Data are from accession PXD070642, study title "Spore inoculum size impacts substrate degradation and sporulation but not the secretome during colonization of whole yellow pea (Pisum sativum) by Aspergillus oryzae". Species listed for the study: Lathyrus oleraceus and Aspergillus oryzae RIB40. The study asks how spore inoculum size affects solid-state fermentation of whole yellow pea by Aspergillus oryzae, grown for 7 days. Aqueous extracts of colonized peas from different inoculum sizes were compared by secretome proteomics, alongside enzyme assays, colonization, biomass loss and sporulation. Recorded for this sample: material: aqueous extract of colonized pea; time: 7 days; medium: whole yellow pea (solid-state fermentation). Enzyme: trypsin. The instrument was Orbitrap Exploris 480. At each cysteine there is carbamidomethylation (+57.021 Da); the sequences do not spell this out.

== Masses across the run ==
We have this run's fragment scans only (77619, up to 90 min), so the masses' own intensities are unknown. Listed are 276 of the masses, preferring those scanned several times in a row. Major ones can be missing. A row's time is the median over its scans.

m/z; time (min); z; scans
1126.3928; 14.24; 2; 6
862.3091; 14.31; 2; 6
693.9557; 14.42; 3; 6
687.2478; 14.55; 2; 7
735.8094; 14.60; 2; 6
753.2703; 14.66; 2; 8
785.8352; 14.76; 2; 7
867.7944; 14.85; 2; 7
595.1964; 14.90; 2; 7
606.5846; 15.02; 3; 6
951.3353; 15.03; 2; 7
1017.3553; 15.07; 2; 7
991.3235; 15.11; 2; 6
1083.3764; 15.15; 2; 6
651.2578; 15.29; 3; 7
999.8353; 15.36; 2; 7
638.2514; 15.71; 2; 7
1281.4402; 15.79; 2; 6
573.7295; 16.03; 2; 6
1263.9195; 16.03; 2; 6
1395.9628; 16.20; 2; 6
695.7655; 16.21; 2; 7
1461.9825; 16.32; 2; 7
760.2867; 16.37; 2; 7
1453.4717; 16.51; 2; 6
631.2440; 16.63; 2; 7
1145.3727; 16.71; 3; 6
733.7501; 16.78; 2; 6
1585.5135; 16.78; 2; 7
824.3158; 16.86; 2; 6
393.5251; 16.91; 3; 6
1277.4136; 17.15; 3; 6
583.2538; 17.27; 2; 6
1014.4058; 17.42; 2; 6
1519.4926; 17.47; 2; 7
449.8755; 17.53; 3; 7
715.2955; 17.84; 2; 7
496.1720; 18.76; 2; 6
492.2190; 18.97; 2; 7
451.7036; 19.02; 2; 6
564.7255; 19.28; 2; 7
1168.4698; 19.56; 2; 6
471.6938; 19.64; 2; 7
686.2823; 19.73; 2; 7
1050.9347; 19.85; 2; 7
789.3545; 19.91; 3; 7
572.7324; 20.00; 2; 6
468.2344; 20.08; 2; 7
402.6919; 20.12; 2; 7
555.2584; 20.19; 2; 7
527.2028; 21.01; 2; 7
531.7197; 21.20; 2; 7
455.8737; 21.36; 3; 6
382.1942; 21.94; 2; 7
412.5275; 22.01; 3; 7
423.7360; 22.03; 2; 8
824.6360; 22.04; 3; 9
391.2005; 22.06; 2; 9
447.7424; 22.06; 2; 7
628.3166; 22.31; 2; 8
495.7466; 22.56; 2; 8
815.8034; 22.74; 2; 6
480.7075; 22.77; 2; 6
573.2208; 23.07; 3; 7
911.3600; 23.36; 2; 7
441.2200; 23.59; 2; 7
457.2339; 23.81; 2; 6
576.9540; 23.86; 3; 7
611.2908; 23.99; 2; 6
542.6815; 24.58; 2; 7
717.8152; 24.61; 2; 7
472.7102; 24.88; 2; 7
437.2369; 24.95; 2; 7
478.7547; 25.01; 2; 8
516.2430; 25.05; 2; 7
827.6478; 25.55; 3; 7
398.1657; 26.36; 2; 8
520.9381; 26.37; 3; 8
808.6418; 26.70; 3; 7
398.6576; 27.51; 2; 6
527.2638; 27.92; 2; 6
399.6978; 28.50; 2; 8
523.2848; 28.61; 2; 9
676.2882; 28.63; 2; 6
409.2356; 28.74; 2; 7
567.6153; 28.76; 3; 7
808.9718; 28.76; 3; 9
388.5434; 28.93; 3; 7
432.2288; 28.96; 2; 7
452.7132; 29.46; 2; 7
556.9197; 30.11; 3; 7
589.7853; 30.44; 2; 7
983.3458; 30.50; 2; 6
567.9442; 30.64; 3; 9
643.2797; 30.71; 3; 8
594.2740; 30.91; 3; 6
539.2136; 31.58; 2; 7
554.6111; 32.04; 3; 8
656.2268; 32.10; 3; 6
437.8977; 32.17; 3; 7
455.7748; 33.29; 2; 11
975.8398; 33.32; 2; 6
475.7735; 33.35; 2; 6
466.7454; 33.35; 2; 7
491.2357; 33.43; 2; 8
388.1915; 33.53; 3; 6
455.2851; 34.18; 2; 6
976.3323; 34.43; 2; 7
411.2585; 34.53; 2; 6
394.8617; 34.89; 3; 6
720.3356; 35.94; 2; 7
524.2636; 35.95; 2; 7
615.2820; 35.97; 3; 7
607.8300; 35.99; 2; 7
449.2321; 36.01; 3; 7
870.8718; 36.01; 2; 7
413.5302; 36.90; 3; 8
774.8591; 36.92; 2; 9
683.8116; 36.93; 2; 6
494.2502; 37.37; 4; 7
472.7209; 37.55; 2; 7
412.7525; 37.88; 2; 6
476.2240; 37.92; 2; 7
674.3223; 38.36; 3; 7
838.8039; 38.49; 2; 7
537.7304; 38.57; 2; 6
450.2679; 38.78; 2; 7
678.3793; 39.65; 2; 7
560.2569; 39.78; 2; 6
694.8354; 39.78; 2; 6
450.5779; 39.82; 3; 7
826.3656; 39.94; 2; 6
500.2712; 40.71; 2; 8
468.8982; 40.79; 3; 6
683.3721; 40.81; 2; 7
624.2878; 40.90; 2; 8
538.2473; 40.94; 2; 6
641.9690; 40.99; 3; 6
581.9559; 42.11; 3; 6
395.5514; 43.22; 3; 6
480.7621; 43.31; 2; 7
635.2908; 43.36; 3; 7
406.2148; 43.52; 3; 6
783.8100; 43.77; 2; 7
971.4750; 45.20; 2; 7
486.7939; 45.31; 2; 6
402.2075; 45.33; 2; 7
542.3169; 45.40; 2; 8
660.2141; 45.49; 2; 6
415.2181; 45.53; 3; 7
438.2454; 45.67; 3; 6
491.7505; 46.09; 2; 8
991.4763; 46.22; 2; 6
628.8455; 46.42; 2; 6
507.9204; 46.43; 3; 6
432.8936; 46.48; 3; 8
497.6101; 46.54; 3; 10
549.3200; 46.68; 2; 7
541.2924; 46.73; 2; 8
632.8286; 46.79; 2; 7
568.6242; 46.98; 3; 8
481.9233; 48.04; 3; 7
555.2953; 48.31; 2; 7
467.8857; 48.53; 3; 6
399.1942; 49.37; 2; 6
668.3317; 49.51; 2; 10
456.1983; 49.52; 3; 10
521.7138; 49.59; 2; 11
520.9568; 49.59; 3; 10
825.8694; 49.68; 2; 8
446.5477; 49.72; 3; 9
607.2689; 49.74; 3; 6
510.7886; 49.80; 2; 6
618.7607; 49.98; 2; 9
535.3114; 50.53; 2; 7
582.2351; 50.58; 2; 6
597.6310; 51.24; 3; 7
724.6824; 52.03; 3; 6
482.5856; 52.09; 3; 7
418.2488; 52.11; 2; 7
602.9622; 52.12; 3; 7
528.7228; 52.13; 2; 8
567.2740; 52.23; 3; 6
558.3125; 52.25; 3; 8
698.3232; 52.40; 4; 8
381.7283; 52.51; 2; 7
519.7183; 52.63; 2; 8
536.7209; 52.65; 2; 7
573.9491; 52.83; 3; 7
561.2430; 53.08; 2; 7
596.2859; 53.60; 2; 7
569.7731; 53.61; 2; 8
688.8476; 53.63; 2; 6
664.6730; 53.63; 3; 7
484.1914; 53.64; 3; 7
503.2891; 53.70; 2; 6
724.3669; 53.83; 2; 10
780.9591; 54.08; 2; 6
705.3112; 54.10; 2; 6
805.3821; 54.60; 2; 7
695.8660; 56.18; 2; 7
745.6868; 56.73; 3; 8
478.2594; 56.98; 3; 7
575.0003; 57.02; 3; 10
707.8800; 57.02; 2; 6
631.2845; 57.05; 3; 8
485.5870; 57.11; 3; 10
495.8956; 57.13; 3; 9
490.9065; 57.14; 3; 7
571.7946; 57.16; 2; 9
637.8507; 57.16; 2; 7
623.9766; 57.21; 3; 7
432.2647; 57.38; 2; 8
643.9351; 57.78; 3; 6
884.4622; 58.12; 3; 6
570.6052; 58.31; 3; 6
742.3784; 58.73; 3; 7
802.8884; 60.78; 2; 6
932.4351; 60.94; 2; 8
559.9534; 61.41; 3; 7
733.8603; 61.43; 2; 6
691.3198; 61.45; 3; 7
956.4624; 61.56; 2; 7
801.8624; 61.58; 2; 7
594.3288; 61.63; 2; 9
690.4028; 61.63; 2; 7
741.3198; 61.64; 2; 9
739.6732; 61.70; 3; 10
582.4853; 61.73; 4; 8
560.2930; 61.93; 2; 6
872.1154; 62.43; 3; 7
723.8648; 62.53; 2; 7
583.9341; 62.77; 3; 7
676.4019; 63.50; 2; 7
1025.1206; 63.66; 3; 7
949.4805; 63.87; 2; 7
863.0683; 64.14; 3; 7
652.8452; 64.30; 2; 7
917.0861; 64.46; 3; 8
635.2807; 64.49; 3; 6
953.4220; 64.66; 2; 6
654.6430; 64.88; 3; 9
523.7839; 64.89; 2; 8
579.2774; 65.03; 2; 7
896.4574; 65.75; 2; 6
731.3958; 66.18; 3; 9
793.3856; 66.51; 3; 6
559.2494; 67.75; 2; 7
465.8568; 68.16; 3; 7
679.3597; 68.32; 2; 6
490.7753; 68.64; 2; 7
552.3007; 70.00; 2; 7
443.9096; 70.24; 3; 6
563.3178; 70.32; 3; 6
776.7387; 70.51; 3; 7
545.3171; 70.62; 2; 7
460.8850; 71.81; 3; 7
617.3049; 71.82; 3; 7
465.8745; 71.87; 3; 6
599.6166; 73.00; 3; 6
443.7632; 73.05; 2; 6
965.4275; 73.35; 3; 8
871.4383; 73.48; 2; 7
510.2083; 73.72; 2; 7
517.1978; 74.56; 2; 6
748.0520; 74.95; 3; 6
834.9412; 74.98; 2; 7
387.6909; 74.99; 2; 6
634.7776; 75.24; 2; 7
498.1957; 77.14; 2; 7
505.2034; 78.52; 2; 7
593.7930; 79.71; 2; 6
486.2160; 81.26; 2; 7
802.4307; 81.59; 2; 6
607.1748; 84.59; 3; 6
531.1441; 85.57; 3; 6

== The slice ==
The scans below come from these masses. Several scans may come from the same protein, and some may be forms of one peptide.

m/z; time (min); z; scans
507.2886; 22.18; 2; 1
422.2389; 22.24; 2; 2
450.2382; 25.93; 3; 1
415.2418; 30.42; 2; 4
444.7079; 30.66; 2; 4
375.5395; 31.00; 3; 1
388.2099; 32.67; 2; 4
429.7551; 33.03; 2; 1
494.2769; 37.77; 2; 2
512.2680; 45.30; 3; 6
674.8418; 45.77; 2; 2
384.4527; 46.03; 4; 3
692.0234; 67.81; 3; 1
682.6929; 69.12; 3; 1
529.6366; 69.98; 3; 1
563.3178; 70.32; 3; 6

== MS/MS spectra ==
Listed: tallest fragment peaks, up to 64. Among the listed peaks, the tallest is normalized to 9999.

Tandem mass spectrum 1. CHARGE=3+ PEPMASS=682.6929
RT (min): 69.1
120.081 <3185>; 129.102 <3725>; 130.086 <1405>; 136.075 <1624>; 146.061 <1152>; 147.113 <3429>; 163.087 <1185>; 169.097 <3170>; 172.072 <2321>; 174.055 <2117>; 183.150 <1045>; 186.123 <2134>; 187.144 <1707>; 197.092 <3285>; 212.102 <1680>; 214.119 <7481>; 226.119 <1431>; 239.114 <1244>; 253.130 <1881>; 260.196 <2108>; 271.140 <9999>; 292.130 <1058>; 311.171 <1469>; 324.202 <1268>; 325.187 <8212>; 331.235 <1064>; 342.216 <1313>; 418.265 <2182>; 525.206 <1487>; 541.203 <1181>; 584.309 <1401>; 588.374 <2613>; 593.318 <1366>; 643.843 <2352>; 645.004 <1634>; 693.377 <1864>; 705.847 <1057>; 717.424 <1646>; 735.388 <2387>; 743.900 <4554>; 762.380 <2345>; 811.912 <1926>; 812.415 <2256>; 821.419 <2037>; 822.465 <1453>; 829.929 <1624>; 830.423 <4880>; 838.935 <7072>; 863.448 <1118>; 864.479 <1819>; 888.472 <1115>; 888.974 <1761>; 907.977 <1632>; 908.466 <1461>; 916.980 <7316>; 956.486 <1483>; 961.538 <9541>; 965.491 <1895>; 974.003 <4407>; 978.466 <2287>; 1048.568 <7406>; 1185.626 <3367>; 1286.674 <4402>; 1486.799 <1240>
First choice: VNGVW[Trp->Kynurenin]TVTHSPFEGLSALK
Confidence: probable, 90%
From: DNA, SC111 (AO090701000400, Q2U8K3)
Ions assigned: 147.113 y(1)+, 260.196 y(2)+, 331.235 y(3)+, 418.265 y(4)+, 588.374 y(6)+, 864.479 y(8)+, 961.538 y(9)+, 1048.568 y(10)+, 1185.626 y(11)+, 593.318 y(11)++, 1286.674 y(12)+, 643.843 y(12)++, 693.377 y(13)++, 1486.799 y(14)+, 743.900 y(14)++, 838.935 y(15)++, 888.472 y(16)++, 916.980 y(17)++, 974.003 y(18)++, 214.119 b(2)+, 271.140 b(3)+, 129.102 y(1)-H2O+, 130.086 y(1)-NH3+, 584.309 y(11)-H2O++, 735.388 y(14)-NH3++, 829.929 y(15)-H2O++, 830.423 y(15)-NH3++, 907.977 y(17)-H2O++, 908.466 y(17)-NH3++, 965.491 y(18)-NH3++, 197.092 b(2)-NH3+, 253.130 b(3)-H2O+, 186.123 a(2)+, 172.072 int. NG, 239.114 int. TH, 292.130 int. W[Trp->Kynurenin]T, 120.081 F immonium, 888.974 y(16)++ isotope

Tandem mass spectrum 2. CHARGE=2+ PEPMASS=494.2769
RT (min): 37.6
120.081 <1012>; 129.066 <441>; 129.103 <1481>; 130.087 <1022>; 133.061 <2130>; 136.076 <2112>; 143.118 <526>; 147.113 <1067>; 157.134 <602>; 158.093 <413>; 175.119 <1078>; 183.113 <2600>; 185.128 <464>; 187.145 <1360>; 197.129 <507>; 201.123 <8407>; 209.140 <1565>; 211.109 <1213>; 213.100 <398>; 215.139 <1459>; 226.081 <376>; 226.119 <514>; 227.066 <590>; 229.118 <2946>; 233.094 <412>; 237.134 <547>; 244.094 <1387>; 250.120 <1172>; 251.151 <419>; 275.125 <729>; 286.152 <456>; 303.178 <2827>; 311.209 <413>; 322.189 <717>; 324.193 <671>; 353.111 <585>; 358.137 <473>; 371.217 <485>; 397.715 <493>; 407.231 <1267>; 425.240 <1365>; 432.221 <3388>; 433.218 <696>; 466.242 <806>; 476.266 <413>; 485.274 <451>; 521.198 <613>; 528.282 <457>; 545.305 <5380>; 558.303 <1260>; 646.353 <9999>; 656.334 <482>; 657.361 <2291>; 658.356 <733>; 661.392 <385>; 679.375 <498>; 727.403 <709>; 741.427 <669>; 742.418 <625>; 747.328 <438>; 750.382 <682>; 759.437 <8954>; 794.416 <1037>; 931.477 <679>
First choice: EVLTLEQR
Confidence: confident, 99%
From: Dipeptidase (AO090023000428, Q2UHJ0)
Ions assigned: 175.119 y(1)+, 303.178 y(2)+, 432.221 y(3)+, 545.305 y(4)+, 646.353 y(5)+, 759.437 y(6)+, 229.118 b(2)+, 158.093 y(1)-NH3+, 286.152 y(2)-NH3+, 528.282 y(4)-NH3+, 741.427 y(6)-H2O+, 371.217 y(6)-H2O++, 211.109 b(2)-H2O+, 324.193 b(3)-H2O+, 425.240 b(4)-H2O+, 201.123 a(2)+, 485.274 precursor-H2O++, 187.145 int. LT-CO, 197.129 int. LT-H2O, 215.139 int. LT

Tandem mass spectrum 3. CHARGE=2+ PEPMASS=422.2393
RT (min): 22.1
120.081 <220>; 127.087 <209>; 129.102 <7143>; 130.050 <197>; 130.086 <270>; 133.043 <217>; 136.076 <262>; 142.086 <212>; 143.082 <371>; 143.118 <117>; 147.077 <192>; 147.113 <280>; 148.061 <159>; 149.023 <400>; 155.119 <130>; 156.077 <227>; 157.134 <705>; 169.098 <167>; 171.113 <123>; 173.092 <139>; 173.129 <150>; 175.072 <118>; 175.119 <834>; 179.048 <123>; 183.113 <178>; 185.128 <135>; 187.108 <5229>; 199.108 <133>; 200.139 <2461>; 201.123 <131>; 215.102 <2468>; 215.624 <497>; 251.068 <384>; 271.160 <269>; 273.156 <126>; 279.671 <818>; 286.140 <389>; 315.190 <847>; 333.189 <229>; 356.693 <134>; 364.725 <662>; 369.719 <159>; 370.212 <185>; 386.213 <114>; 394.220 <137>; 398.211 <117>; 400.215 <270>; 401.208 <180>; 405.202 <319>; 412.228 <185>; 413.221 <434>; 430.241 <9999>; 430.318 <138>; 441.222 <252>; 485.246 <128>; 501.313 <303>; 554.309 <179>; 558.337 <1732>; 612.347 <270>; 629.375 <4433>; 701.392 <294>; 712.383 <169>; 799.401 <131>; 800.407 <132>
First choice: DVAKPTGR
Confidence: confident, 99%
From: DNA, SC111 (AO090701000400, Q2U8K3)
Ions assigned: 175.119 y(1)+, 333.189 y(3)+, 430.241 y(4)+, 215.624 y(4)++, 558.337 y(5)+, 279.671 y(5)++, 629.375 y(6)+, 315.190 y(6)++, 364.725 y(7)++, 215.102 b(2)+, 286.140 b(3)+, 412.228 y(4)-H2O+, 271.160 y(5)-NH3++, 199.108 b(4)-NH3++, 187.108 a(2)+, 143.118 int. VA-CO, 171.113 int. VA, 200.139 int. AK

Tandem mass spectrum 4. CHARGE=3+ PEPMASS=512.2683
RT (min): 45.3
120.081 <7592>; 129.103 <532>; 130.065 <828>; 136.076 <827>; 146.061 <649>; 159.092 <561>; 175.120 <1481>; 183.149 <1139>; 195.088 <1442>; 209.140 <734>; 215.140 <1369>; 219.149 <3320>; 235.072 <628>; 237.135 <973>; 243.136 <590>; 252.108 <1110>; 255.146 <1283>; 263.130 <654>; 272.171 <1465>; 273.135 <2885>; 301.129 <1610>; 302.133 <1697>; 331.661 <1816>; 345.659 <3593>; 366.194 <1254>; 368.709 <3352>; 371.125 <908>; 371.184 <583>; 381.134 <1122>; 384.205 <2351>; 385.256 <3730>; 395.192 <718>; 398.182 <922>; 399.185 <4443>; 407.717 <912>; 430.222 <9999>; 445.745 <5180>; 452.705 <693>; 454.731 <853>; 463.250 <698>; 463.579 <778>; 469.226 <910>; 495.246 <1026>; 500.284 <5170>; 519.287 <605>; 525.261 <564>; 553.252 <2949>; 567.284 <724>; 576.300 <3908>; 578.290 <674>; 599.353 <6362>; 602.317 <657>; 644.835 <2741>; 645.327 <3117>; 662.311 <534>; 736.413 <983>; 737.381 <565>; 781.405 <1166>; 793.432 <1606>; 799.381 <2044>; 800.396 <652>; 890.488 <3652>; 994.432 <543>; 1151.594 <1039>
First choice: FVHGGFPGHVDLPR
Confidence: confident, 99%
From: Dipeptidase (AO090023000428, Q2UHJ0)
Ions assigned: 175.120 y(1)+, 272.171 y(2)+, 385.256 y(3)+, 500.284 y(4)+, 599.353 y(5)+, 736.413 y(6)+, 368.709 y(6)++, 793.432 y(7)+, 890.488 y(8)+, 445.745 y(8)++, 519.287 y(9)++, 1151.594 y(11)+, 576.300 y(11)++, 644.835 y(12)++, 430.222 y(12)+++, 463.250 y(13)+++, 384.205 b(3)+, 645.327 b(6)+, 799.381 b(8)+, 255.146 y(2)-NH3+, 366.194 b(3)-H2O+, 219.149 a(2)+, 195.088 int. HG, 209.140 int. VH-CO, 237.135 int. VH, 252.108 int. HGG, 120.081 F immonium

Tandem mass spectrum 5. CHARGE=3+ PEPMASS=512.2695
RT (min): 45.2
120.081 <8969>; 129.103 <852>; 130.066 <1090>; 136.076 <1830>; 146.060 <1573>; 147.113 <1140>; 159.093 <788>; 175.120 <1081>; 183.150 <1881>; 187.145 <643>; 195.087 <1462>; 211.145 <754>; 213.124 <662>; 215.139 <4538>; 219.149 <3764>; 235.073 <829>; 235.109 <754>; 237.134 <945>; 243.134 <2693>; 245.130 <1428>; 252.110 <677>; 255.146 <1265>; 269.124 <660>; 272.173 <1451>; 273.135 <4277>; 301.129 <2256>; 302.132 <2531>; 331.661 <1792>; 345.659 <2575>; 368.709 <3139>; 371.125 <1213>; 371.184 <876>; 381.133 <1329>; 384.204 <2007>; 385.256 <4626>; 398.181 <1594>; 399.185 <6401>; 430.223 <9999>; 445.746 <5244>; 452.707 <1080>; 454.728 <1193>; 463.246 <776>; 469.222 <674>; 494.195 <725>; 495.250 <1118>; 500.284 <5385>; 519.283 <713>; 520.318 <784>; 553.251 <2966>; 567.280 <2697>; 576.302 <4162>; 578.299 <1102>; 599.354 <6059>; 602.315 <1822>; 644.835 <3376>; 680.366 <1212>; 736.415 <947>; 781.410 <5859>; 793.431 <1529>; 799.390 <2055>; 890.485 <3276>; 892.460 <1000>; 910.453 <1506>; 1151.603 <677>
Same precursor as scan 4 and at about the same time. Shared peaks include scan 4's y(8)+, y(8)++, y(9)++, y(11)+, y(11)++, y(12)++, y(12)+++ and y(13)+++.
First choice: FVHGGFPGHVDLPR
Confidence: confident, 99%
From: Dipeptidase (AO090023000428, Q2UHJ0)
Ions assigned: 175.120 y(1)+, 272.173 y(2)+, 385.256 y(3)+, 500.284 y(4)+, 599.354 y(5)+, 736.415 y(6)+, 368.709 y(6)++, 793.431 y(7)+, 890.485 y(8)+, 445.746 y(8)++, 519.283 y(9)++, 1151.603 y(11)+, 576.302 y(11)++, 644.835 y(12)++, 430.223 y(12)+++, 463.246 y(13)+++, 384.204 b(3)+, 799.390 b(8)+, 255.146 y(2)-NH3+, 219.149 a(2)+, 183.150 int. LP-CO, 195.087 int. HG, 211.145 int. LP, 237.134 int. VH, 245.130 int. FP, 252.110 int. HGG, 120.081 F immonium

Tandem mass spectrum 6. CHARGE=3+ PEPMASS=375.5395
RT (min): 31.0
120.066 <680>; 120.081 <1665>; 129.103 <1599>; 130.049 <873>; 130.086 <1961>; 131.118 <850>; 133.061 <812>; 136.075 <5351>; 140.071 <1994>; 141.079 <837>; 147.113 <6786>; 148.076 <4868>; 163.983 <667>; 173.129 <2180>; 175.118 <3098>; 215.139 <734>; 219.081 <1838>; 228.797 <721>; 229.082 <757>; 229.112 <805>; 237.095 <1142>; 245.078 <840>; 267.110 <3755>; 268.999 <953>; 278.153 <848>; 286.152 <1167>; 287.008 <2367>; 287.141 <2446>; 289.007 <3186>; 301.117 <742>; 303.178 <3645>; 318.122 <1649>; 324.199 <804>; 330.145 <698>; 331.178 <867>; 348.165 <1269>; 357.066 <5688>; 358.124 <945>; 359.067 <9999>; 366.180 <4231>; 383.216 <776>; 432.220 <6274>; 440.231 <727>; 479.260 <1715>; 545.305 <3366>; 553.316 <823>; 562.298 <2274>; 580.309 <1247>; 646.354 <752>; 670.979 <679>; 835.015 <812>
Compared with scan 2, the neutral mass is about 137.06 Da heavier. The peaks in common include scan 2's y(1)+, y(2)+, y(3)+, y(4)+ and y(5)+. Moved by the same mass: scan 2's b(2)+ to 366.180 (b(3)+ here).
First choice: HEVLTLEQR
Confidence: confident, 99%
From: Dipeptidase (AO090023000428, Q2UHJ0)
Ions assigned: 175.118 y(1)+, 303.178 y(2)+, 432.220 y(3)+, 545.305 y(4)+, 646.354 y(5)+, 267.110 b(2)+, 366.180 b(3)+, 479.260 b(4)+, 580.309 b(5)+, 286.152 y(2)-NH3+, 348.165 b(3)-H2O+, 562.298 b(5)-H2O+

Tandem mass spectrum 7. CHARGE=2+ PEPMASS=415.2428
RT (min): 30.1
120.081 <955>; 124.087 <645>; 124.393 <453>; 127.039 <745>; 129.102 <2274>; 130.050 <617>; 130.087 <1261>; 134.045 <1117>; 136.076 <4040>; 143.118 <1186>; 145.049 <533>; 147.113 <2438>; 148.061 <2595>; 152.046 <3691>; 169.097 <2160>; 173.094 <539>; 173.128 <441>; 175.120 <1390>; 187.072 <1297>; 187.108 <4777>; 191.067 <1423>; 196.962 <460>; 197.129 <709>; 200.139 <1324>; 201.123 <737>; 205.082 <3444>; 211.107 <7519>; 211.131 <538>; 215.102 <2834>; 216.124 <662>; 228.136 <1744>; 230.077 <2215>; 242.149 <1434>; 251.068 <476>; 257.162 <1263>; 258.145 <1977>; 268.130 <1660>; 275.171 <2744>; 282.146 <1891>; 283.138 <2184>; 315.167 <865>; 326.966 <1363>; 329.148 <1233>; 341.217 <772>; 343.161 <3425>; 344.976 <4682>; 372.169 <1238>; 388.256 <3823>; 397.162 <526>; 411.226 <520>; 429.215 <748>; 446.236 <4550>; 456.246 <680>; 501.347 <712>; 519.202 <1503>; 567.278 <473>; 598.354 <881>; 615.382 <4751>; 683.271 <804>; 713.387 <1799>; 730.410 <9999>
First choice: VDNILQK
Confidence: confident, 99%
From: Dipeptidase (AO090023000428, Q2UHJ0)
Ions assigned: 147.113 y(1)+, 275.171 y(2)+, 388.256 y(3)+, 501.347 y(4)+, 615.382 y(5)+, 730.410 y(6)+, 215.102 b(2)+, 329.148 b(3)+, 129.102 y(1)-H2O+, 130.087 y(1)-NH3+, 257.162 y(2)-H2O+, 258.145 y(2)-NH3+, 598.354 y(5)-NH3+, 713.387 y(6)-NH3+, 187.108 a(2)+, 341.217 int. NIL, 343.161 int. DNI, 456.246 int. DNIL

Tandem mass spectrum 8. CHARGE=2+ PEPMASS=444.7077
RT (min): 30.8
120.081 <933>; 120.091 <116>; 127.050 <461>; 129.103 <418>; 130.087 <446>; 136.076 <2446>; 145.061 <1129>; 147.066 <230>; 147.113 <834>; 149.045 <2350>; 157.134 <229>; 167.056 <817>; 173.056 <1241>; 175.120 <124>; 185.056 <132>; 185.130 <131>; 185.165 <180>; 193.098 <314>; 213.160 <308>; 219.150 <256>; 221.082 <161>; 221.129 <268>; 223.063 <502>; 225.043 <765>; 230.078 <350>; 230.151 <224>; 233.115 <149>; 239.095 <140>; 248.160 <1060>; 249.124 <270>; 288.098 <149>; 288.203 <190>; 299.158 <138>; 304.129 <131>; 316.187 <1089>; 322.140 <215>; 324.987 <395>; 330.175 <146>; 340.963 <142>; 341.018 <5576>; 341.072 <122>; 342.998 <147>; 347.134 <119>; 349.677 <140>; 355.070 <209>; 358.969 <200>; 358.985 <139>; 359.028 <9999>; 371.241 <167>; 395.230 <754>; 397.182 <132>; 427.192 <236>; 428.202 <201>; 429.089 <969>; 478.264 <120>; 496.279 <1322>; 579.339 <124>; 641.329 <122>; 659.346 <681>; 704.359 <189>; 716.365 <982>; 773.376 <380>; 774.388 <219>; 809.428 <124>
First choice: DGGYTFTK
Confidence: confident, 99%
From: DNA, SC111 (AO090701000400, Q2U8K3)
Ions assigned: 147.113 y(1)+, 248.160 y(2)+, 395.230 y(3)+, 496.279 y(4)+, 659.346 y(5)+, 330.175 y(5)++, 716.365 y(6)+, 173.056 b(2)+, 230.078 b(3)+, 129.103 y(1)-H2O+, 130.087 y(1)-NH3+, 230.151 y(2)-H2O+, 478.264 y(4)-H2O+, 641.329 y(5)-H2O+, 349.677 y(6)-H2O++, 145.061 a(2)+, 304.129 int. GYT-H2O, 322.140 int. GYT, 120.081 F immonium, 136.076 Y immonium

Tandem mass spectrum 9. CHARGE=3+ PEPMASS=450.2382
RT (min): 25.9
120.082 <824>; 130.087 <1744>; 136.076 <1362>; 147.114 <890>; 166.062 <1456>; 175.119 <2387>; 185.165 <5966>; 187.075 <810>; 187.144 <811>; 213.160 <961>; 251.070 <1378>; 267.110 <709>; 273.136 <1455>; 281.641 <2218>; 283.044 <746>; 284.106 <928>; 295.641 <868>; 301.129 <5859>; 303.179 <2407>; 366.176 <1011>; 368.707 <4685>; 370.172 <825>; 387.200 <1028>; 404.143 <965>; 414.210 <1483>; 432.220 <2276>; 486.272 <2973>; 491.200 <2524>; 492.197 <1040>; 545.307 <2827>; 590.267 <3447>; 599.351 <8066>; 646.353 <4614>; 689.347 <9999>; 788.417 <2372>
Compared with scan 6, this peptide measures about 224.10 Da heavier. The peaks in common include scan 6's y(1)+, y(2)+, y(3)+, y(4)+ and y(5)+. Moved by the same mass: that scan's b(2)+ to 491.200 (b(4)+ here), b(3)+ to 590.267 (b(5)+ here).
First choice: SHHEVLTLEQR
Confidence: confident, 99%
From: Dipeptidase (AO090023000428, Q2UHJ0)
Ions assigned: 175.119 y(1)+, 303.179 y(2)+, 432.220 y(3)+, 545.307 y(4)+, 646.353 y(5)+, 491.200 b(4)+, 590.267 b(5)+, 295.641 b(5)++, 414.210 y(3)-H2O+, 366.176 int. HEV

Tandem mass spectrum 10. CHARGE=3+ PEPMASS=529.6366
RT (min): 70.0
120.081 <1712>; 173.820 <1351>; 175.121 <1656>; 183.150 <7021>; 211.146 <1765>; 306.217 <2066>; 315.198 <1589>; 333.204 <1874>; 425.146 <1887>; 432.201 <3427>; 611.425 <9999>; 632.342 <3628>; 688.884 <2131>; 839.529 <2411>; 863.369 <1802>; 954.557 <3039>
First choice: PLIDGHDDLPILIR
Confidence: confident, 99%
From: Dipeptidase (AO090023000428, Q2UHJ0)
Ions assigned: 175.121 y(1)+, 611.425 y(5)+, 306.217 y(5)++, 839.529 y(7)+, 954.557 y(8)+, 632.342 y(11)++, 688.884 y(12)++, 211.146 b(2)+, 432.201 b(8)++, 183.150 a(2)+, 425.146 int. DGHD

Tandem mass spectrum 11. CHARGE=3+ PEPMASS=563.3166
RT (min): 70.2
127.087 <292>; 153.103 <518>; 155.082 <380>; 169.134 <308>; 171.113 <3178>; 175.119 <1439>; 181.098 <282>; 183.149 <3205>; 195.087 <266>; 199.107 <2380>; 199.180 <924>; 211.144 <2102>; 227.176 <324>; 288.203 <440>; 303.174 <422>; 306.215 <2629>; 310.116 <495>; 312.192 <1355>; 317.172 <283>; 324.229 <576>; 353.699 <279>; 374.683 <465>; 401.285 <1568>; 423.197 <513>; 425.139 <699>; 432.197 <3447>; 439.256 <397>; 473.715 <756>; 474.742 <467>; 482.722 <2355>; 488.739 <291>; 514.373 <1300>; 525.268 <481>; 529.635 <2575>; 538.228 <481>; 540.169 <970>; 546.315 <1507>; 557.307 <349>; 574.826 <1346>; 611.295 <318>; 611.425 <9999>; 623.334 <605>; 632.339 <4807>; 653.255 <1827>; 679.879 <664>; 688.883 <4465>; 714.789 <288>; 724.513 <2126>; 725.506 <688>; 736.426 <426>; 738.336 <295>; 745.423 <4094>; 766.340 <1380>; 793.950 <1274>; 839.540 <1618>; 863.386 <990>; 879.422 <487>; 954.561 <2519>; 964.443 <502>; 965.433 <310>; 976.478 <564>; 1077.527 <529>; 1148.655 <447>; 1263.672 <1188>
Relative to scan 10, the neutral mass is about 101.04 Da heavier. The peaks in common include scan 10's y(1)+, y(5)+, y(5)++, y(7)+, y(8)+, y(11)++ and y(12)++. Moved by the same mass, divided by the ion's charge: that scan's b(2)+ to 312.192 (b(3)+ here), b(8)++ to 482.722 (b(9)++ here).
First choice: TPLIDGHDDLPILIR
Confidence: confident, 99%
From: Dipeptidase (AO090023000428, Q2UHJ0)
Ions assigned: 175.119 y(1)+, 288.203 y(2)+, 401.285 y(3)+, 514.373 y(4)+, 611.425 y(5)+, 306.215 y(5)++, 724.513 y(6)+, 839.540 y(7)+, 954.561 y(8)+, 546.315 y(9)++, 1148.655 y(10)+, 574.826 y(10)++, 1263.672 y(11)+, 632.339 y(11)++, 688.883 y(12)++, 745.423 y(13)++, 793.950 y(14)++, 529.635 y(14)+++, 199.107 b(2)+, 312.192 b(3)+, 964.443 b(9)+, 482.722 b(9)++, 1077.527 b(10)+, 623.334 y(11)-H2O++, 679.879 y(12)-H2O++, 181.098 b(2)-H2O+, 473.715 b(9)-H2O++, 171.113 a(2)+, 183.149 int. PL-CO, 195.087 int. GH, 199.180 int. LI-CO, 211.144 int. PL, 227.176 int. LI, 310.116 int. DGH, 324.229 int. PLI, 423.197 int. IDGH, 425.139 int. DGHD, 439.256 int. PLID

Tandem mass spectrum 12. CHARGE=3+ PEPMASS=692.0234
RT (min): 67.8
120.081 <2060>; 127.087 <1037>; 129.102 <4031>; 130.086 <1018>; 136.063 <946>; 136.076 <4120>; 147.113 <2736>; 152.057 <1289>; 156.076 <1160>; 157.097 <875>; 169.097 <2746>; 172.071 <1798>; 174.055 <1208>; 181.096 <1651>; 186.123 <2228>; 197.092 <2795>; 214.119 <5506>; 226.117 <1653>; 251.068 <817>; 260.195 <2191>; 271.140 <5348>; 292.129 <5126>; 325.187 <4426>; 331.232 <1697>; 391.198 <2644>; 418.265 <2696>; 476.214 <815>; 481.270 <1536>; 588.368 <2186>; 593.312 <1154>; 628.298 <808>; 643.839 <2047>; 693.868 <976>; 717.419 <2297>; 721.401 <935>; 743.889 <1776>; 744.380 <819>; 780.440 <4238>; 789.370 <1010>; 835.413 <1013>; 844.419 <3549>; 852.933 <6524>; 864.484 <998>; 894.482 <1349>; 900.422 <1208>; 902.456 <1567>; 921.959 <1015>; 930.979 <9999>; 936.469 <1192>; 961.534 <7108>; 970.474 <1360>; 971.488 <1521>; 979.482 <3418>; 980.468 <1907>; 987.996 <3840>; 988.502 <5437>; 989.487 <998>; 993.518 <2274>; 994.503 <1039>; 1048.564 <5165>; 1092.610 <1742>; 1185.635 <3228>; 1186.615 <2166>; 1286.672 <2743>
Relative to scan 1, the neutral mass is about 27.99 Da heavier. The peaks in common include that scan's y(8)+, y(9)+, y(10)+, y(11)+, y(11)++, y(12)+, y(12)++ and y(14)++. Moved by the same mass, divided by the ion's charge: scan 1's y(15)++ to 852.933, y(16)++ to 902.456, y(17)++ to 930.979, y(18)++ to 987.996.
First choice: VNGVW[Dioxidation]TVTHSPFEGLSALK
Confidence: probable, 90%
From: DNA, SC111 (AO090701000400, Q2U8K3)
Ions assigned: 147.113 y(1)+, 260.195 y(2)+, 331.232 y(3)+, 418.265 y(4)+, 588.368 y(6)+, 717.419 y(7)+, 864.484 y(8)+, 961.534 y(9)+, 481.270 y(9)++, 1048.564 y(10)+, 1185.635 y(11)+, 593.312 y(11)++, 1286.672 y(12)+, 643.839 y(12)++, 743.889 y(14)++, 852.933 y(15)++, 902.456 y(16)++, 930.979 y(17)++, 987.996 y(18)++, 214.119 b(2)+, 271.140 b(3)+, 129.102 y(1)-H2O+, 130.086 y(1)-NH3+, 844.419 y(15)-NH3++, 921.959 y(17)-H2O++, 979.482 y(18)-NH3++, 197.092 b(2)-NH3+, 186.123 a(2)+, 157.097 int. GV, 172.071 int. NG, 476.214 int. GVW[Dioxidation]T, 120.081 F immonium, 988.502 y(18)++ isotope

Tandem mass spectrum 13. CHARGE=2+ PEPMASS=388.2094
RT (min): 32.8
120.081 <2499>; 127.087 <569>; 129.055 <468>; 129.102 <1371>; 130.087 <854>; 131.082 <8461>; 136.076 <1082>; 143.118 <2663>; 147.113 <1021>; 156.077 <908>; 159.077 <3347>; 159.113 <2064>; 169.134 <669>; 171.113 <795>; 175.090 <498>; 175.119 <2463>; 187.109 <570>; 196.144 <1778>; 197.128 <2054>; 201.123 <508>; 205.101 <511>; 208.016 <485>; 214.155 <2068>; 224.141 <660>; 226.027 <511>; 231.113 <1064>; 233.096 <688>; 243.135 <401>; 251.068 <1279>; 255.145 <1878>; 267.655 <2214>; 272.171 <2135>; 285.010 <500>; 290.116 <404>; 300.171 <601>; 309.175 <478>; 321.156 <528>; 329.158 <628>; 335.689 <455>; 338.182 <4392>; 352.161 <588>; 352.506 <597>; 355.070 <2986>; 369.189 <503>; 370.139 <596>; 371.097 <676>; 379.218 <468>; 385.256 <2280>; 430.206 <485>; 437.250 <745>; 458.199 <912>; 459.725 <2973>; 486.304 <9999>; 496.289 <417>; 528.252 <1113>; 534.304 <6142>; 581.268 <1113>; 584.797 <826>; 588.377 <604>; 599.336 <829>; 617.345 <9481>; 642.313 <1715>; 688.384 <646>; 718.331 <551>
First choice: SAMTLPR
Confidence: confident, 99%
From: DNA, SC111 (AO090701000400, Q2U8K3)
Ions assigned: 175.119 y(1)+, 272.171 y(2)+, 385.256 y(3)+, 486.304 y(4)+, 617.345 y(5)+, 309.175 y(5)++, 688.384 y(6)+, 159.077 b(2)+, 290.116 b(3)+, 255.145 y(2)-NH3+, 599.336 y(5)-H2O+, 300.171 y(5)-H2O++, 335.689 y(6)-H2O++, 131.082 a(2)+, 205.101 int. MT-CO, 233.096 int. MT

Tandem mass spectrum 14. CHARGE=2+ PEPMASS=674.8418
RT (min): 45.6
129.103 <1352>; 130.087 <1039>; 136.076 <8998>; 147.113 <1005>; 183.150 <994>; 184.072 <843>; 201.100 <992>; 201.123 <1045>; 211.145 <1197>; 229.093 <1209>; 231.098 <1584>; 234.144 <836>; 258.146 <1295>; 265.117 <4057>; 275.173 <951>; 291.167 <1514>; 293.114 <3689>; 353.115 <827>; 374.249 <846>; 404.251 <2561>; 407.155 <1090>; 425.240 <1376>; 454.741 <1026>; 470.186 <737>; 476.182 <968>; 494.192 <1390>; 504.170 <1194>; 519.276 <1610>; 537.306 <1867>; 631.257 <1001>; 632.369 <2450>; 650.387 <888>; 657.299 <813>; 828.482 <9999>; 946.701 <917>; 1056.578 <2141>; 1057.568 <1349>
First choice: YENNPVIDIGSK
Confidence: confident, 99%
From: DNA, SC111 (AO090701000400, Q2U8K3)
Ions assigned: 147.113 y(1)+, 234.144 y(2)+, 291.167 y(3)+, 404.251 y(4)+, 519.276 y(5)+, 632.369 y(6)+, 828.482 y(8)+, 1056.578 y(10)+, 293.114 b(2)+, 407.155 b(3)+, 129.103 y(1)-H2O+, 130.087 y(1)-NH3+, 504.170 b(4)-NH3+, 265.117 a(2)+, 201.100 int. NN-CO, 229.093 int. NN, 258.146 int. IGS, 425.240 int. PVID, 136.076 Y immonium

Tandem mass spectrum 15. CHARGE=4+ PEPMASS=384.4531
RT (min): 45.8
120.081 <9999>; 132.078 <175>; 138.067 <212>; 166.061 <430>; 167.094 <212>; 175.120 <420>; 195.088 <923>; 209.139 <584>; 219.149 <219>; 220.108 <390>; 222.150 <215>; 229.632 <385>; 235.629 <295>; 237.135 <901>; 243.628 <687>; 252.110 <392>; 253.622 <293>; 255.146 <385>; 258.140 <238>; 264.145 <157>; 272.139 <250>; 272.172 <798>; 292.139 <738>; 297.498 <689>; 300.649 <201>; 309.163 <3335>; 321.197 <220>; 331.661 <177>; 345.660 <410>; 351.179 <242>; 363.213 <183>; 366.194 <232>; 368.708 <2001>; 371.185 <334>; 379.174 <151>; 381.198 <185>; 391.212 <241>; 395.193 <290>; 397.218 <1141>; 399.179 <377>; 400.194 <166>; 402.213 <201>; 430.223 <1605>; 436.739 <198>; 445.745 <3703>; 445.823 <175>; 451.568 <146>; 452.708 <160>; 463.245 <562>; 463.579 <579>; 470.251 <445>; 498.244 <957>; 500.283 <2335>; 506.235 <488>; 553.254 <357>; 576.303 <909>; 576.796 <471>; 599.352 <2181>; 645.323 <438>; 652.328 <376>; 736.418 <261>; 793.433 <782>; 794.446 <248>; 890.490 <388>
Same neutral mass as scan 4, in a different charge state. The peaks in common include that scan's y(6)+, y(6)++, y(7)+, y(8)+, y(8)++, y(11)++, y(12)+++ and y(13)+++.
First choice: FVHGGFPGHVDLPR
Confidence: confident, 99%
From: Dipeptidase (AO090023000428, Q2UHJ0)
Ions assigned: 175.120 y(1)+, 272.172 y(2)+, 500.283 y(4)+, 599.352 y(5)+, 736.418 y(6)+, 368.708 y(6)++, 793.433 y(7)+, 397.218 y(7)++, 890.490 y(8)+, 445.745 y(8)++, 297.498 y(8)+++, 576.303 y(11)++, 430.223 y(12)+++, 463.245 y(13)+++, 498.244 b(5)+, 645.323 b(6)+, 400.194 b(8)++, 255.146 y(2)-NH3+, 436.739 y(8)-H2O++, 366.194 b(3)-H2O+, 219.149 a(2)+, 470.251 a(5)+, 167.094 int. HG-CO, 195.088 int. HG, 209.139 int. VH-CO, 237.135 int. VH, 252.110 int. HGG, 292.139 int. PGH, 351.179 int. VHGG, 391.212 int. PGHV, 399.179 int. HGGF, 506.235 int. PGHVD, 120.081 F immonium, 463.579 y(13)+++ isotope

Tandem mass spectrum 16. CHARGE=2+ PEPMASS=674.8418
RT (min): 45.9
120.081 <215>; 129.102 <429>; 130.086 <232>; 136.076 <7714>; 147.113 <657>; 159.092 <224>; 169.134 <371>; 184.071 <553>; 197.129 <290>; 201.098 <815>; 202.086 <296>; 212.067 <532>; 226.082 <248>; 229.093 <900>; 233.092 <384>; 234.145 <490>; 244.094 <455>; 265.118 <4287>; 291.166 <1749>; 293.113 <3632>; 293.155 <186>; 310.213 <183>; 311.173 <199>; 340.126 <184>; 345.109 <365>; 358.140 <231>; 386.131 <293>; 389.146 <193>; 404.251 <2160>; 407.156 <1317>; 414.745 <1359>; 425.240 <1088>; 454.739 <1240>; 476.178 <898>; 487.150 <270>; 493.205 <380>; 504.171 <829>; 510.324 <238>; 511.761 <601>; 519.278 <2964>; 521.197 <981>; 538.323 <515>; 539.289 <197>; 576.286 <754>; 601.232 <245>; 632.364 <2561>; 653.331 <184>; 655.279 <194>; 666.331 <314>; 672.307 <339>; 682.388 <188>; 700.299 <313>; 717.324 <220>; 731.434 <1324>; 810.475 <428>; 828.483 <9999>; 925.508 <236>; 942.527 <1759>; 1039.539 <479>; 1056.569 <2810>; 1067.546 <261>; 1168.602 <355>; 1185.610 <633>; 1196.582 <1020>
The same precursor as scan 14 and at about the same time. Recurring here: that scan's y(1)+, y(2)+, y(3)+, y(4)+, y(5)+, y(6)+, y(8)+ and y(10)+.
First choice: YENNPVIDIGSK
Confidence: confident, 99%
From: DNA, SC111 (AO090701000400, Q2U8K3)
Ions assigned: 147.113 y(1)+, 234.145 y(2)+, 291.166 y(3)+, 404.251 y(4)+, 519.278 y(5)+, 632.364 y(6)+, 731.434 y(7)+, 828.483 y(8)+, 414.745 y(8)++, 942.527 y(9)+, 1056.569 y(10)+, 1185.610 y(11)+, 293.113 b(2)+, 407.156 b(3)+, 521.197 b(4)+, 717.324 b(6)+, 129.102 y(1)-H2O+, 130.086 y(1)-NH3+, 810.475 y(8)-H2O+, 925.508 y(9)-NH3+, 1039.539 y(10)-NH3+, 389.146 b(3)-H2O+, 504.171 b(4)-NH3+, 601.232 b(5)-NH3+, 700.299 b(6)-NH3+, 265.118 a(2)+, 493.205 a(4)+, 666.331 precursor-NH3++, 169.134 int. PV-CO, 197.129 int. PV, 201.098 int. NN-CO, 226.082 int. EN-H2O, 229.093 int. NN, 244.094 int. EN, 310.213 int. PVI, 311.173 int. NPV, 425.240 int. PVID, 538.323 int. PVIDI, 136.076 Y immonium

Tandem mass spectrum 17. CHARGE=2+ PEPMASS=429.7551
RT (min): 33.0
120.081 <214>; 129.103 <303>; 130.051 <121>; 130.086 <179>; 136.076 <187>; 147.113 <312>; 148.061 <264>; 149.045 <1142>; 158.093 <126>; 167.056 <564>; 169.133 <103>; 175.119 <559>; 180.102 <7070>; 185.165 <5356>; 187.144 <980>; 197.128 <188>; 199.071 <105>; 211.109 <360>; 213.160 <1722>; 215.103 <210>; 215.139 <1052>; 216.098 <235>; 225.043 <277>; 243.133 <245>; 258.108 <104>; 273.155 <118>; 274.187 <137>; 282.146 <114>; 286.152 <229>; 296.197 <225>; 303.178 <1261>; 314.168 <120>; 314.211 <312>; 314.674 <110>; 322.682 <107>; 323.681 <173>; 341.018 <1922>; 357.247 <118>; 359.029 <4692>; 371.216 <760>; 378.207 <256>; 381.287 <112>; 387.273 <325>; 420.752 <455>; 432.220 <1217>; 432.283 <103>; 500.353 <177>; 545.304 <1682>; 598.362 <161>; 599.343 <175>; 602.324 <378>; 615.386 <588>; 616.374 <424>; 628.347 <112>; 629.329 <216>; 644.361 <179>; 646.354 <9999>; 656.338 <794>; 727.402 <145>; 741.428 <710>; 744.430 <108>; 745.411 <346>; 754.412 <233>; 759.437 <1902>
Compared with scan 2, this peptide measures about 129.04 Da lighter. Recurring here: that scan's y(1)+, y(2)+, y(3)+, y(4)+, y(5)+ and y(6)+.
First choice: VLTLEQR
Confidence: confident, 99%
From: Dipeptidase (AO090023000428, Q2UHJ0)
Ions assigned: 175.119 y(1)+, 303.178 y(2)+, 432.220 y(3)+, 545.304 y(4)+, 273.155 y(4)++, 646.354 y(5)+, 323.681 y(5)++, 759.437 y(6)+, 213.160 b(2)+, 314.211 b(3)+, 158.093 y(1)-NH3+, 286.152 y(2)-NH3+, 628.347 y(5)-H2O+, 629.329 y(5)-NH3+, 314.674 y(5)-H2O++, 741.428 y(6)-H2O+, 371.216 y(6)-H2O++, 296.197 b(3)-H2O+, 185.165 a(2)+, 420.752 precursor-H2O++, 187.144 int. LT-CO, 197.128 int. LT-H2O, 215.139 int. LT, 243.133 int. LE, 258.108 int. EQ

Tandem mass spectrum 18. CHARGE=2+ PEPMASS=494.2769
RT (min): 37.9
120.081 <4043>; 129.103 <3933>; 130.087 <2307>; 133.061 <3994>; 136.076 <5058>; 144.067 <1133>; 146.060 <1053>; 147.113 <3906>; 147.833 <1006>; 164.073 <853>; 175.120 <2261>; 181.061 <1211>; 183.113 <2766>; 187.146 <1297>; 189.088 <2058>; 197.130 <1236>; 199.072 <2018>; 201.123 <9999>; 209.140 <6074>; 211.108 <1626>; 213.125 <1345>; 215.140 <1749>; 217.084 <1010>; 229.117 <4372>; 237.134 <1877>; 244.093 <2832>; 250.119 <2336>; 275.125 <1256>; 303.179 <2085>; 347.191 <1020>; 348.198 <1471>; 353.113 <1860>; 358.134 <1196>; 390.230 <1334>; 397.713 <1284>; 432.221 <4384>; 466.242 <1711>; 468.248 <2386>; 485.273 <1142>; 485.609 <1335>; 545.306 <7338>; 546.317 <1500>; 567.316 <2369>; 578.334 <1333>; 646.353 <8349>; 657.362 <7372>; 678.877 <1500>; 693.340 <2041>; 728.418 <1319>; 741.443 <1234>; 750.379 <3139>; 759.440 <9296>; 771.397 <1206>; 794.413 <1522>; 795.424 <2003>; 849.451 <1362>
Same precursor as scan 2 and at about the same time. The peaks in common include scan 2's b(2)+, y(1)+, y(2)+, y(3)+, y(4)+, y(5)+ and y(6)+.
First choice: EVLTLEQR
Confidence: confident, 99%
From: Dipeptidase (AO090023000428, Q2UHJ0)
Ions assigned: 175.120 y(1)+, 303.179 y(2)+, 432.221 y(3)+, 545.306 y(4)+, 646.353 y(5)+, 759.440 y(6)+, 229.117 b(2)+, 211.108 b(2)-H2O+, 795.424 b(7)-H2O+, 201.123 a(2)+, 485.273 precursor-H2O++

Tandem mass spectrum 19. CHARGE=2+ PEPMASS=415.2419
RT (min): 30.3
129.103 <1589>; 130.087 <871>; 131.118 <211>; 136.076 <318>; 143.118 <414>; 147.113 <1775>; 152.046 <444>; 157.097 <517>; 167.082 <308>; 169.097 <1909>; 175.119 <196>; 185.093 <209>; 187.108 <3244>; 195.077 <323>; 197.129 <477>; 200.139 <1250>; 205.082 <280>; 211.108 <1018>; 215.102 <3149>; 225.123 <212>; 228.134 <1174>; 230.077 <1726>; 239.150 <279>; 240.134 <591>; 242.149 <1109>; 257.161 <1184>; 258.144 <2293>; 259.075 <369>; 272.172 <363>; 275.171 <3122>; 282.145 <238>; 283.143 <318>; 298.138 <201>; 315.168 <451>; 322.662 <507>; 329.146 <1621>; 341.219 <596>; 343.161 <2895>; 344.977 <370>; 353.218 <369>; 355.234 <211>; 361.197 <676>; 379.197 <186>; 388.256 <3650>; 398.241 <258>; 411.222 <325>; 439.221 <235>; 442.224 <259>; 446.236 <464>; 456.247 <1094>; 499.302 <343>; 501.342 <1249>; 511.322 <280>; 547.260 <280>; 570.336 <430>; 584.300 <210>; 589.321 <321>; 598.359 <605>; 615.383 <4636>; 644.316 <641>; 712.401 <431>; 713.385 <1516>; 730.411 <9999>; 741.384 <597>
The same precursor as scan 7 and at about the same time. Shared peaks include that scan's b(2)+, b(3)+, y(1)+, y(2)+, y(3)+, y(4)+, y(5)+ and y(6)+.
First choice: VDNILQK
Confidence: confident, 99%
From: Dipeptidase (AO090023000428, Q2UHJ0)
Ions assigned: 147.113 y(1)+, 275.171 y(2)+, 388.256 y(3)+, 501.342 y(4)+, 615.383 y(5)+, 730.411 y(6)+, 215.102 b(2)+, 329.146 b(3)+, 129.103 y(1)-H2O+, 130.087 y(1)-NH3+, 257.161 y(2)-H2O+, 258.144 y(2)-NH3+, 598.359 y(5)-NH3+, 712.401 y(6)-H2O+, 713.385 y(6)-NH3+, 187.108 a(2)+, 200.139 int. NI-CO, 228.134 int. NI, 230.077 int. DN, 242.149 int. LQ, 341.219 int. NIL, 343.161 int. DNI, 355.234 int. ILQ, 456.247 int. DNIL

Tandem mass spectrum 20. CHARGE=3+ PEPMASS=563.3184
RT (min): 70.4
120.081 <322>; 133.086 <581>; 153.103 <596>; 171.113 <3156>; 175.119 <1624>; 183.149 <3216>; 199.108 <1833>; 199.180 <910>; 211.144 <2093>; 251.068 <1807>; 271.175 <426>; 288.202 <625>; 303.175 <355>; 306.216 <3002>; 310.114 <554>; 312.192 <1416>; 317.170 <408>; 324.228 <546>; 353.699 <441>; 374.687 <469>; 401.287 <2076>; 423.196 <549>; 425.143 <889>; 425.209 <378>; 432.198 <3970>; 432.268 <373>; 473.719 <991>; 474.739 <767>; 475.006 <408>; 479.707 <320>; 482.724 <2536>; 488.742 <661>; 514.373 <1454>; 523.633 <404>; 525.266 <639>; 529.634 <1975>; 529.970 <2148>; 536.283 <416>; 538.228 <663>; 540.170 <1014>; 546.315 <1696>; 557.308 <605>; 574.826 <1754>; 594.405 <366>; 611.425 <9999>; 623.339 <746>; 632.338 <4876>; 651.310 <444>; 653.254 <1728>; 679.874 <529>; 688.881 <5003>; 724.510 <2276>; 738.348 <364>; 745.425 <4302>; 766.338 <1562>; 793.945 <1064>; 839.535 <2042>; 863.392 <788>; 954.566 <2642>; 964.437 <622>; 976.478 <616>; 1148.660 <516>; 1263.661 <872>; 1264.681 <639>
Same precursor as scan 11 and at about the same time. Shared peaks include that scan's y(9)++, y(10)++, y(11)+, y(11)++, y(12)++, y(13)++, y(14)++ and y(14)+++.
First choice: TPLIDGHDDLPILIR
Confidence: confident, 99%
From: Dipeptidase (AO090023000428, Q2UHJ0)
Ions assigned: 175.119 y(1)+, 288.202 y(2)+, 401.287 y(3)+, 514.373 y(4)+, 611.425 y(5)+, 306.216 y(5)++, 724.510 y(6)+, 839.535 y(7)+, 954.566 y(8)+, 546.315 y(9)++, 574.826 y(10)++, 1263.661 y(11)+, 632.338 y(11)++, 688.881 y(12)++, 745.425 y(13)++, 793.945 y(14)++, 529.634 y(14)+++, 199.108 b(2)+, 312.192 b(3)+, 425.209 b(8)++, 964.437 b(9)+, 482.724 b(9)++, 271.175 y(2)-NH3+, 594.405 y(5)-NH3+, 623.339 y(11)-H2O++, 679.874 y(12)-H2O++, 473.719 b(9)-H2O++, 171.113 a(2)+, 557.308 precursor-H2O+++, 183.149 int. PL-CO, 211.144 int. PL, 310.114 int. DGH, 324.228 int. PLI, 423.196 int. IDGH, 425.143 int. DGHD, 529.970 y(14)+++ isotope

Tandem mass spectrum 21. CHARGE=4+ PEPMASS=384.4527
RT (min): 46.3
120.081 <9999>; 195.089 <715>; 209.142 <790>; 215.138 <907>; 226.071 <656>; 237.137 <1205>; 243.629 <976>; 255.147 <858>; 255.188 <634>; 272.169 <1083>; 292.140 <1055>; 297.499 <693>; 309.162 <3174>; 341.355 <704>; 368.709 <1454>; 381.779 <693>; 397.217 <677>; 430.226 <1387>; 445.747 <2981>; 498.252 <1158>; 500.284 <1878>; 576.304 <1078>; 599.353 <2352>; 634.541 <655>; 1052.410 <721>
Same neutral mass as scan 4, at another charge. The peaks in common include scan 4's y(2)+, y(4)+, y(5)+, y(6)++, y(8)++, y(11)++ and y(12)+++.
First choice: FVHGGFPGHVDLPR
Confidence: confident, 99%
From: Dipeptidase (AO090023000428, Q2UHJ0)
Ions assigned: 272.169 y(2)+, 500.284 y(4)+, 599.353 y(5)+, 368.709 y(6)++, 397.217 y(7)++, 445.747 y(8)++, 297.499 y(8)+++, 576.304 y(11)++, 430.226 y(12)+++, 498.252 b(5)+, 255.147 y(2)-NH3+, 195.089 int. HG, 209.142 int. VH-CO, 237.137 int. VH, 292.140 int. PGH, 120.081 F immonium

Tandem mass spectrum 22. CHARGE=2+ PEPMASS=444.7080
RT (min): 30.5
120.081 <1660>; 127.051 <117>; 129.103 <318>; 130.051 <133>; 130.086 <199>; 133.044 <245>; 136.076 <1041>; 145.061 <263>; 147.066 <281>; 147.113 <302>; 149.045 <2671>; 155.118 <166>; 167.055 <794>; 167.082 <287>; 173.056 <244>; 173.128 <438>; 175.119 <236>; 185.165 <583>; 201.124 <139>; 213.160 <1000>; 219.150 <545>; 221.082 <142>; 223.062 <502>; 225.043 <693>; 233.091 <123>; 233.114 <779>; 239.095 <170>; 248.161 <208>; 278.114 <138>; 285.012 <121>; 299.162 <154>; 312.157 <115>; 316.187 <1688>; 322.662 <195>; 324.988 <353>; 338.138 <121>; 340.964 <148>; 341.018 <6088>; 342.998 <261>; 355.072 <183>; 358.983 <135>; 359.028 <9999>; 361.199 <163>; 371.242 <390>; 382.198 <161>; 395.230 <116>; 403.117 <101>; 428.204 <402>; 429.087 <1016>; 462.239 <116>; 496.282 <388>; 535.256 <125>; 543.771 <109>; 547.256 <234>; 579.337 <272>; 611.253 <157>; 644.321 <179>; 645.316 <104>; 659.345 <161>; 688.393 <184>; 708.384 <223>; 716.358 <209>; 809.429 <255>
Same precursor as scan 8 and at about the same time. Shared peaks include that scan's b(2)+, y(1)+, y(2)+, y(3)+, y(4)+, y(5)+ and y(6)+.
First choice: DGGYTFTK
Confidence: probable, 90%
From: DNA, SC111 (AO090701000400, Q2U8K3)
Ions assigned: 147.113 y(1)+, 248.161 y(2)+, 395.230 y(3)+, 496.282 y(4)+, 659.345 y(5)+, 716.358 y(6)+, 173.056 b(2)+, 129.103 y(1)-H2O+, 130.086 y(1)-NH3+, 145.061 a(2)+, 120.081 F immonium, 136.076 Y immonium
Looks chimeric with: FVYNTEAHPVR (3+), giving 175.119 y(1)+, 371.242 y(3)+, 579.337 y(5)+, 708.384 y(6)+, 809.429 y(7)+

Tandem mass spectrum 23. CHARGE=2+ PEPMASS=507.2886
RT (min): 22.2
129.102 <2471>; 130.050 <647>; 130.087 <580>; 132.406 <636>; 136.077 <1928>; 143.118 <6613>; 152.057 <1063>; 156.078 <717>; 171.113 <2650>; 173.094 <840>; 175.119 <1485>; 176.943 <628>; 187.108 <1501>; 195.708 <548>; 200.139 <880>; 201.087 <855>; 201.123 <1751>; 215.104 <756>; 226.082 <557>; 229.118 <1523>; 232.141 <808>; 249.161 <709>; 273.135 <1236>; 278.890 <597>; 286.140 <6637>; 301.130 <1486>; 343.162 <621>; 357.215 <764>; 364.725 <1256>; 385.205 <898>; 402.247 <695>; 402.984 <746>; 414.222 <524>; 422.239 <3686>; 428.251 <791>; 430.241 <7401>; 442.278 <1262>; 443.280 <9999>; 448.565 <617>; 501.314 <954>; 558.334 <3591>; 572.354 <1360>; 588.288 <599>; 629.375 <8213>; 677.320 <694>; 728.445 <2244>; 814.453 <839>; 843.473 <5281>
Against scan 3, the neutral mass is about 170.10 Da heavier. The peaks in common include scan 3's y(1)+, y(4)+, y(5)+, y(6)+ and y(7)++. Shifted by that mass: scan 3's b(2)+ to 385.205 (b(4)+ here).
First choice: GIDVAKPTGR
Confidence: confident, 99%
From: DNA, SC111 (AO090701000400, Q2U8K3)
Ions assigned: 175.119 y(1)+, 232.141 y(2)+, 430.241 y(4)+, 558.334 y(5)+, 629.375 y(6)+, 728.445 y(7)+, 364.725 y(7)++, 843.473 y(8)+, 422.239 y(8)++, 171.113 b(2)+, 286.140 b(3)+, 385.205 b(4)+, 143.118 a(2)+, 357.215 a(4)+, 187.108 int. DV-CO, 200.139 int. AK, 201.123 int. ID-CO, 215.104 int. DV, 229.118 int. ID

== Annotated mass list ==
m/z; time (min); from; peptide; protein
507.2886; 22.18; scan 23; GIDVAKPTGR; DNA, SC111 (Q2U8K3)
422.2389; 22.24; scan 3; DVAKPTGR; DNA, SC111 (Q2U8K3)
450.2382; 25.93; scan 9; SHHEVLTLEQR; Dipeptidase (Q2UHJ0)
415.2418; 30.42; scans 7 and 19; VDNILQK; Dipeptidase (Q2UHJ0)
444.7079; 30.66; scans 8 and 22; DGGYTFTK; DNA, SC111 (Q2U8K3)
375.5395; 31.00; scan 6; HEVLTLEQR; Dipeptidase (Q2UHJ0)
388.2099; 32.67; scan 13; SAMTLPR; DNA, SC111 (Q2U8K3)
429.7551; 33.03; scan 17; VLTLEQR; Dipeptidase (Q2UHJ0)
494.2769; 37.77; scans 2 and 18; EVLTLEQR; Dipeptidase (Q2UHJ0)
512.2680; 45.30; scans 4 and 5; FVHGGFPGHVDLPR; Dipeptidase (Q2UHJ0)
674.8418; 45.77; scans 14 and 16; YENNPVIDIGSK; DNA, SC111 (Q2U8K3)
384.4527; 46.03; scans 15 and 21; FVHGGFPGHVDLPR; Dipeptidase (Q2UHJ0)
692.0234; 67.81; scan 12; VNGVW[Dioxidation]TVTHSPFEGLSALK; DNA, SC111 (Q2U8K3)
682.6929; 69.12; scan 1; VNGVW[Trp->Kynurenin]TVTHSPFEGLSALK; DNA, SC111 (Q2U8K3)
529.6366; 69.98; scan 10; PLIDGHDDLPILIR; Dipeptidase (Q2UHJ0)
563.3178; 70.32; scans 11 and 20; TPLIDGHDDLPILIR; Dipeptidase (Q2UHJ0)

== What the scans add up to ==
- Scans 1, 3, 8, 12, 13, 14, 16, 22 and 23: 6 peptides of DNA, SC111 (AO090701000400, Q2U8K3). These scans cover residues 141-160, 321-327, 334-352 and 386-395 of its 525 residues.
- Scans 2, 4, 5, 6, 7, 9, 10, 11, 15, 17, 18, 19, 20 and 21: 8 peptides of Dipeptidase (AO090023000428, Q2UHJ0). These scans cover residues 5-37 and 53-66 of its 384 residues.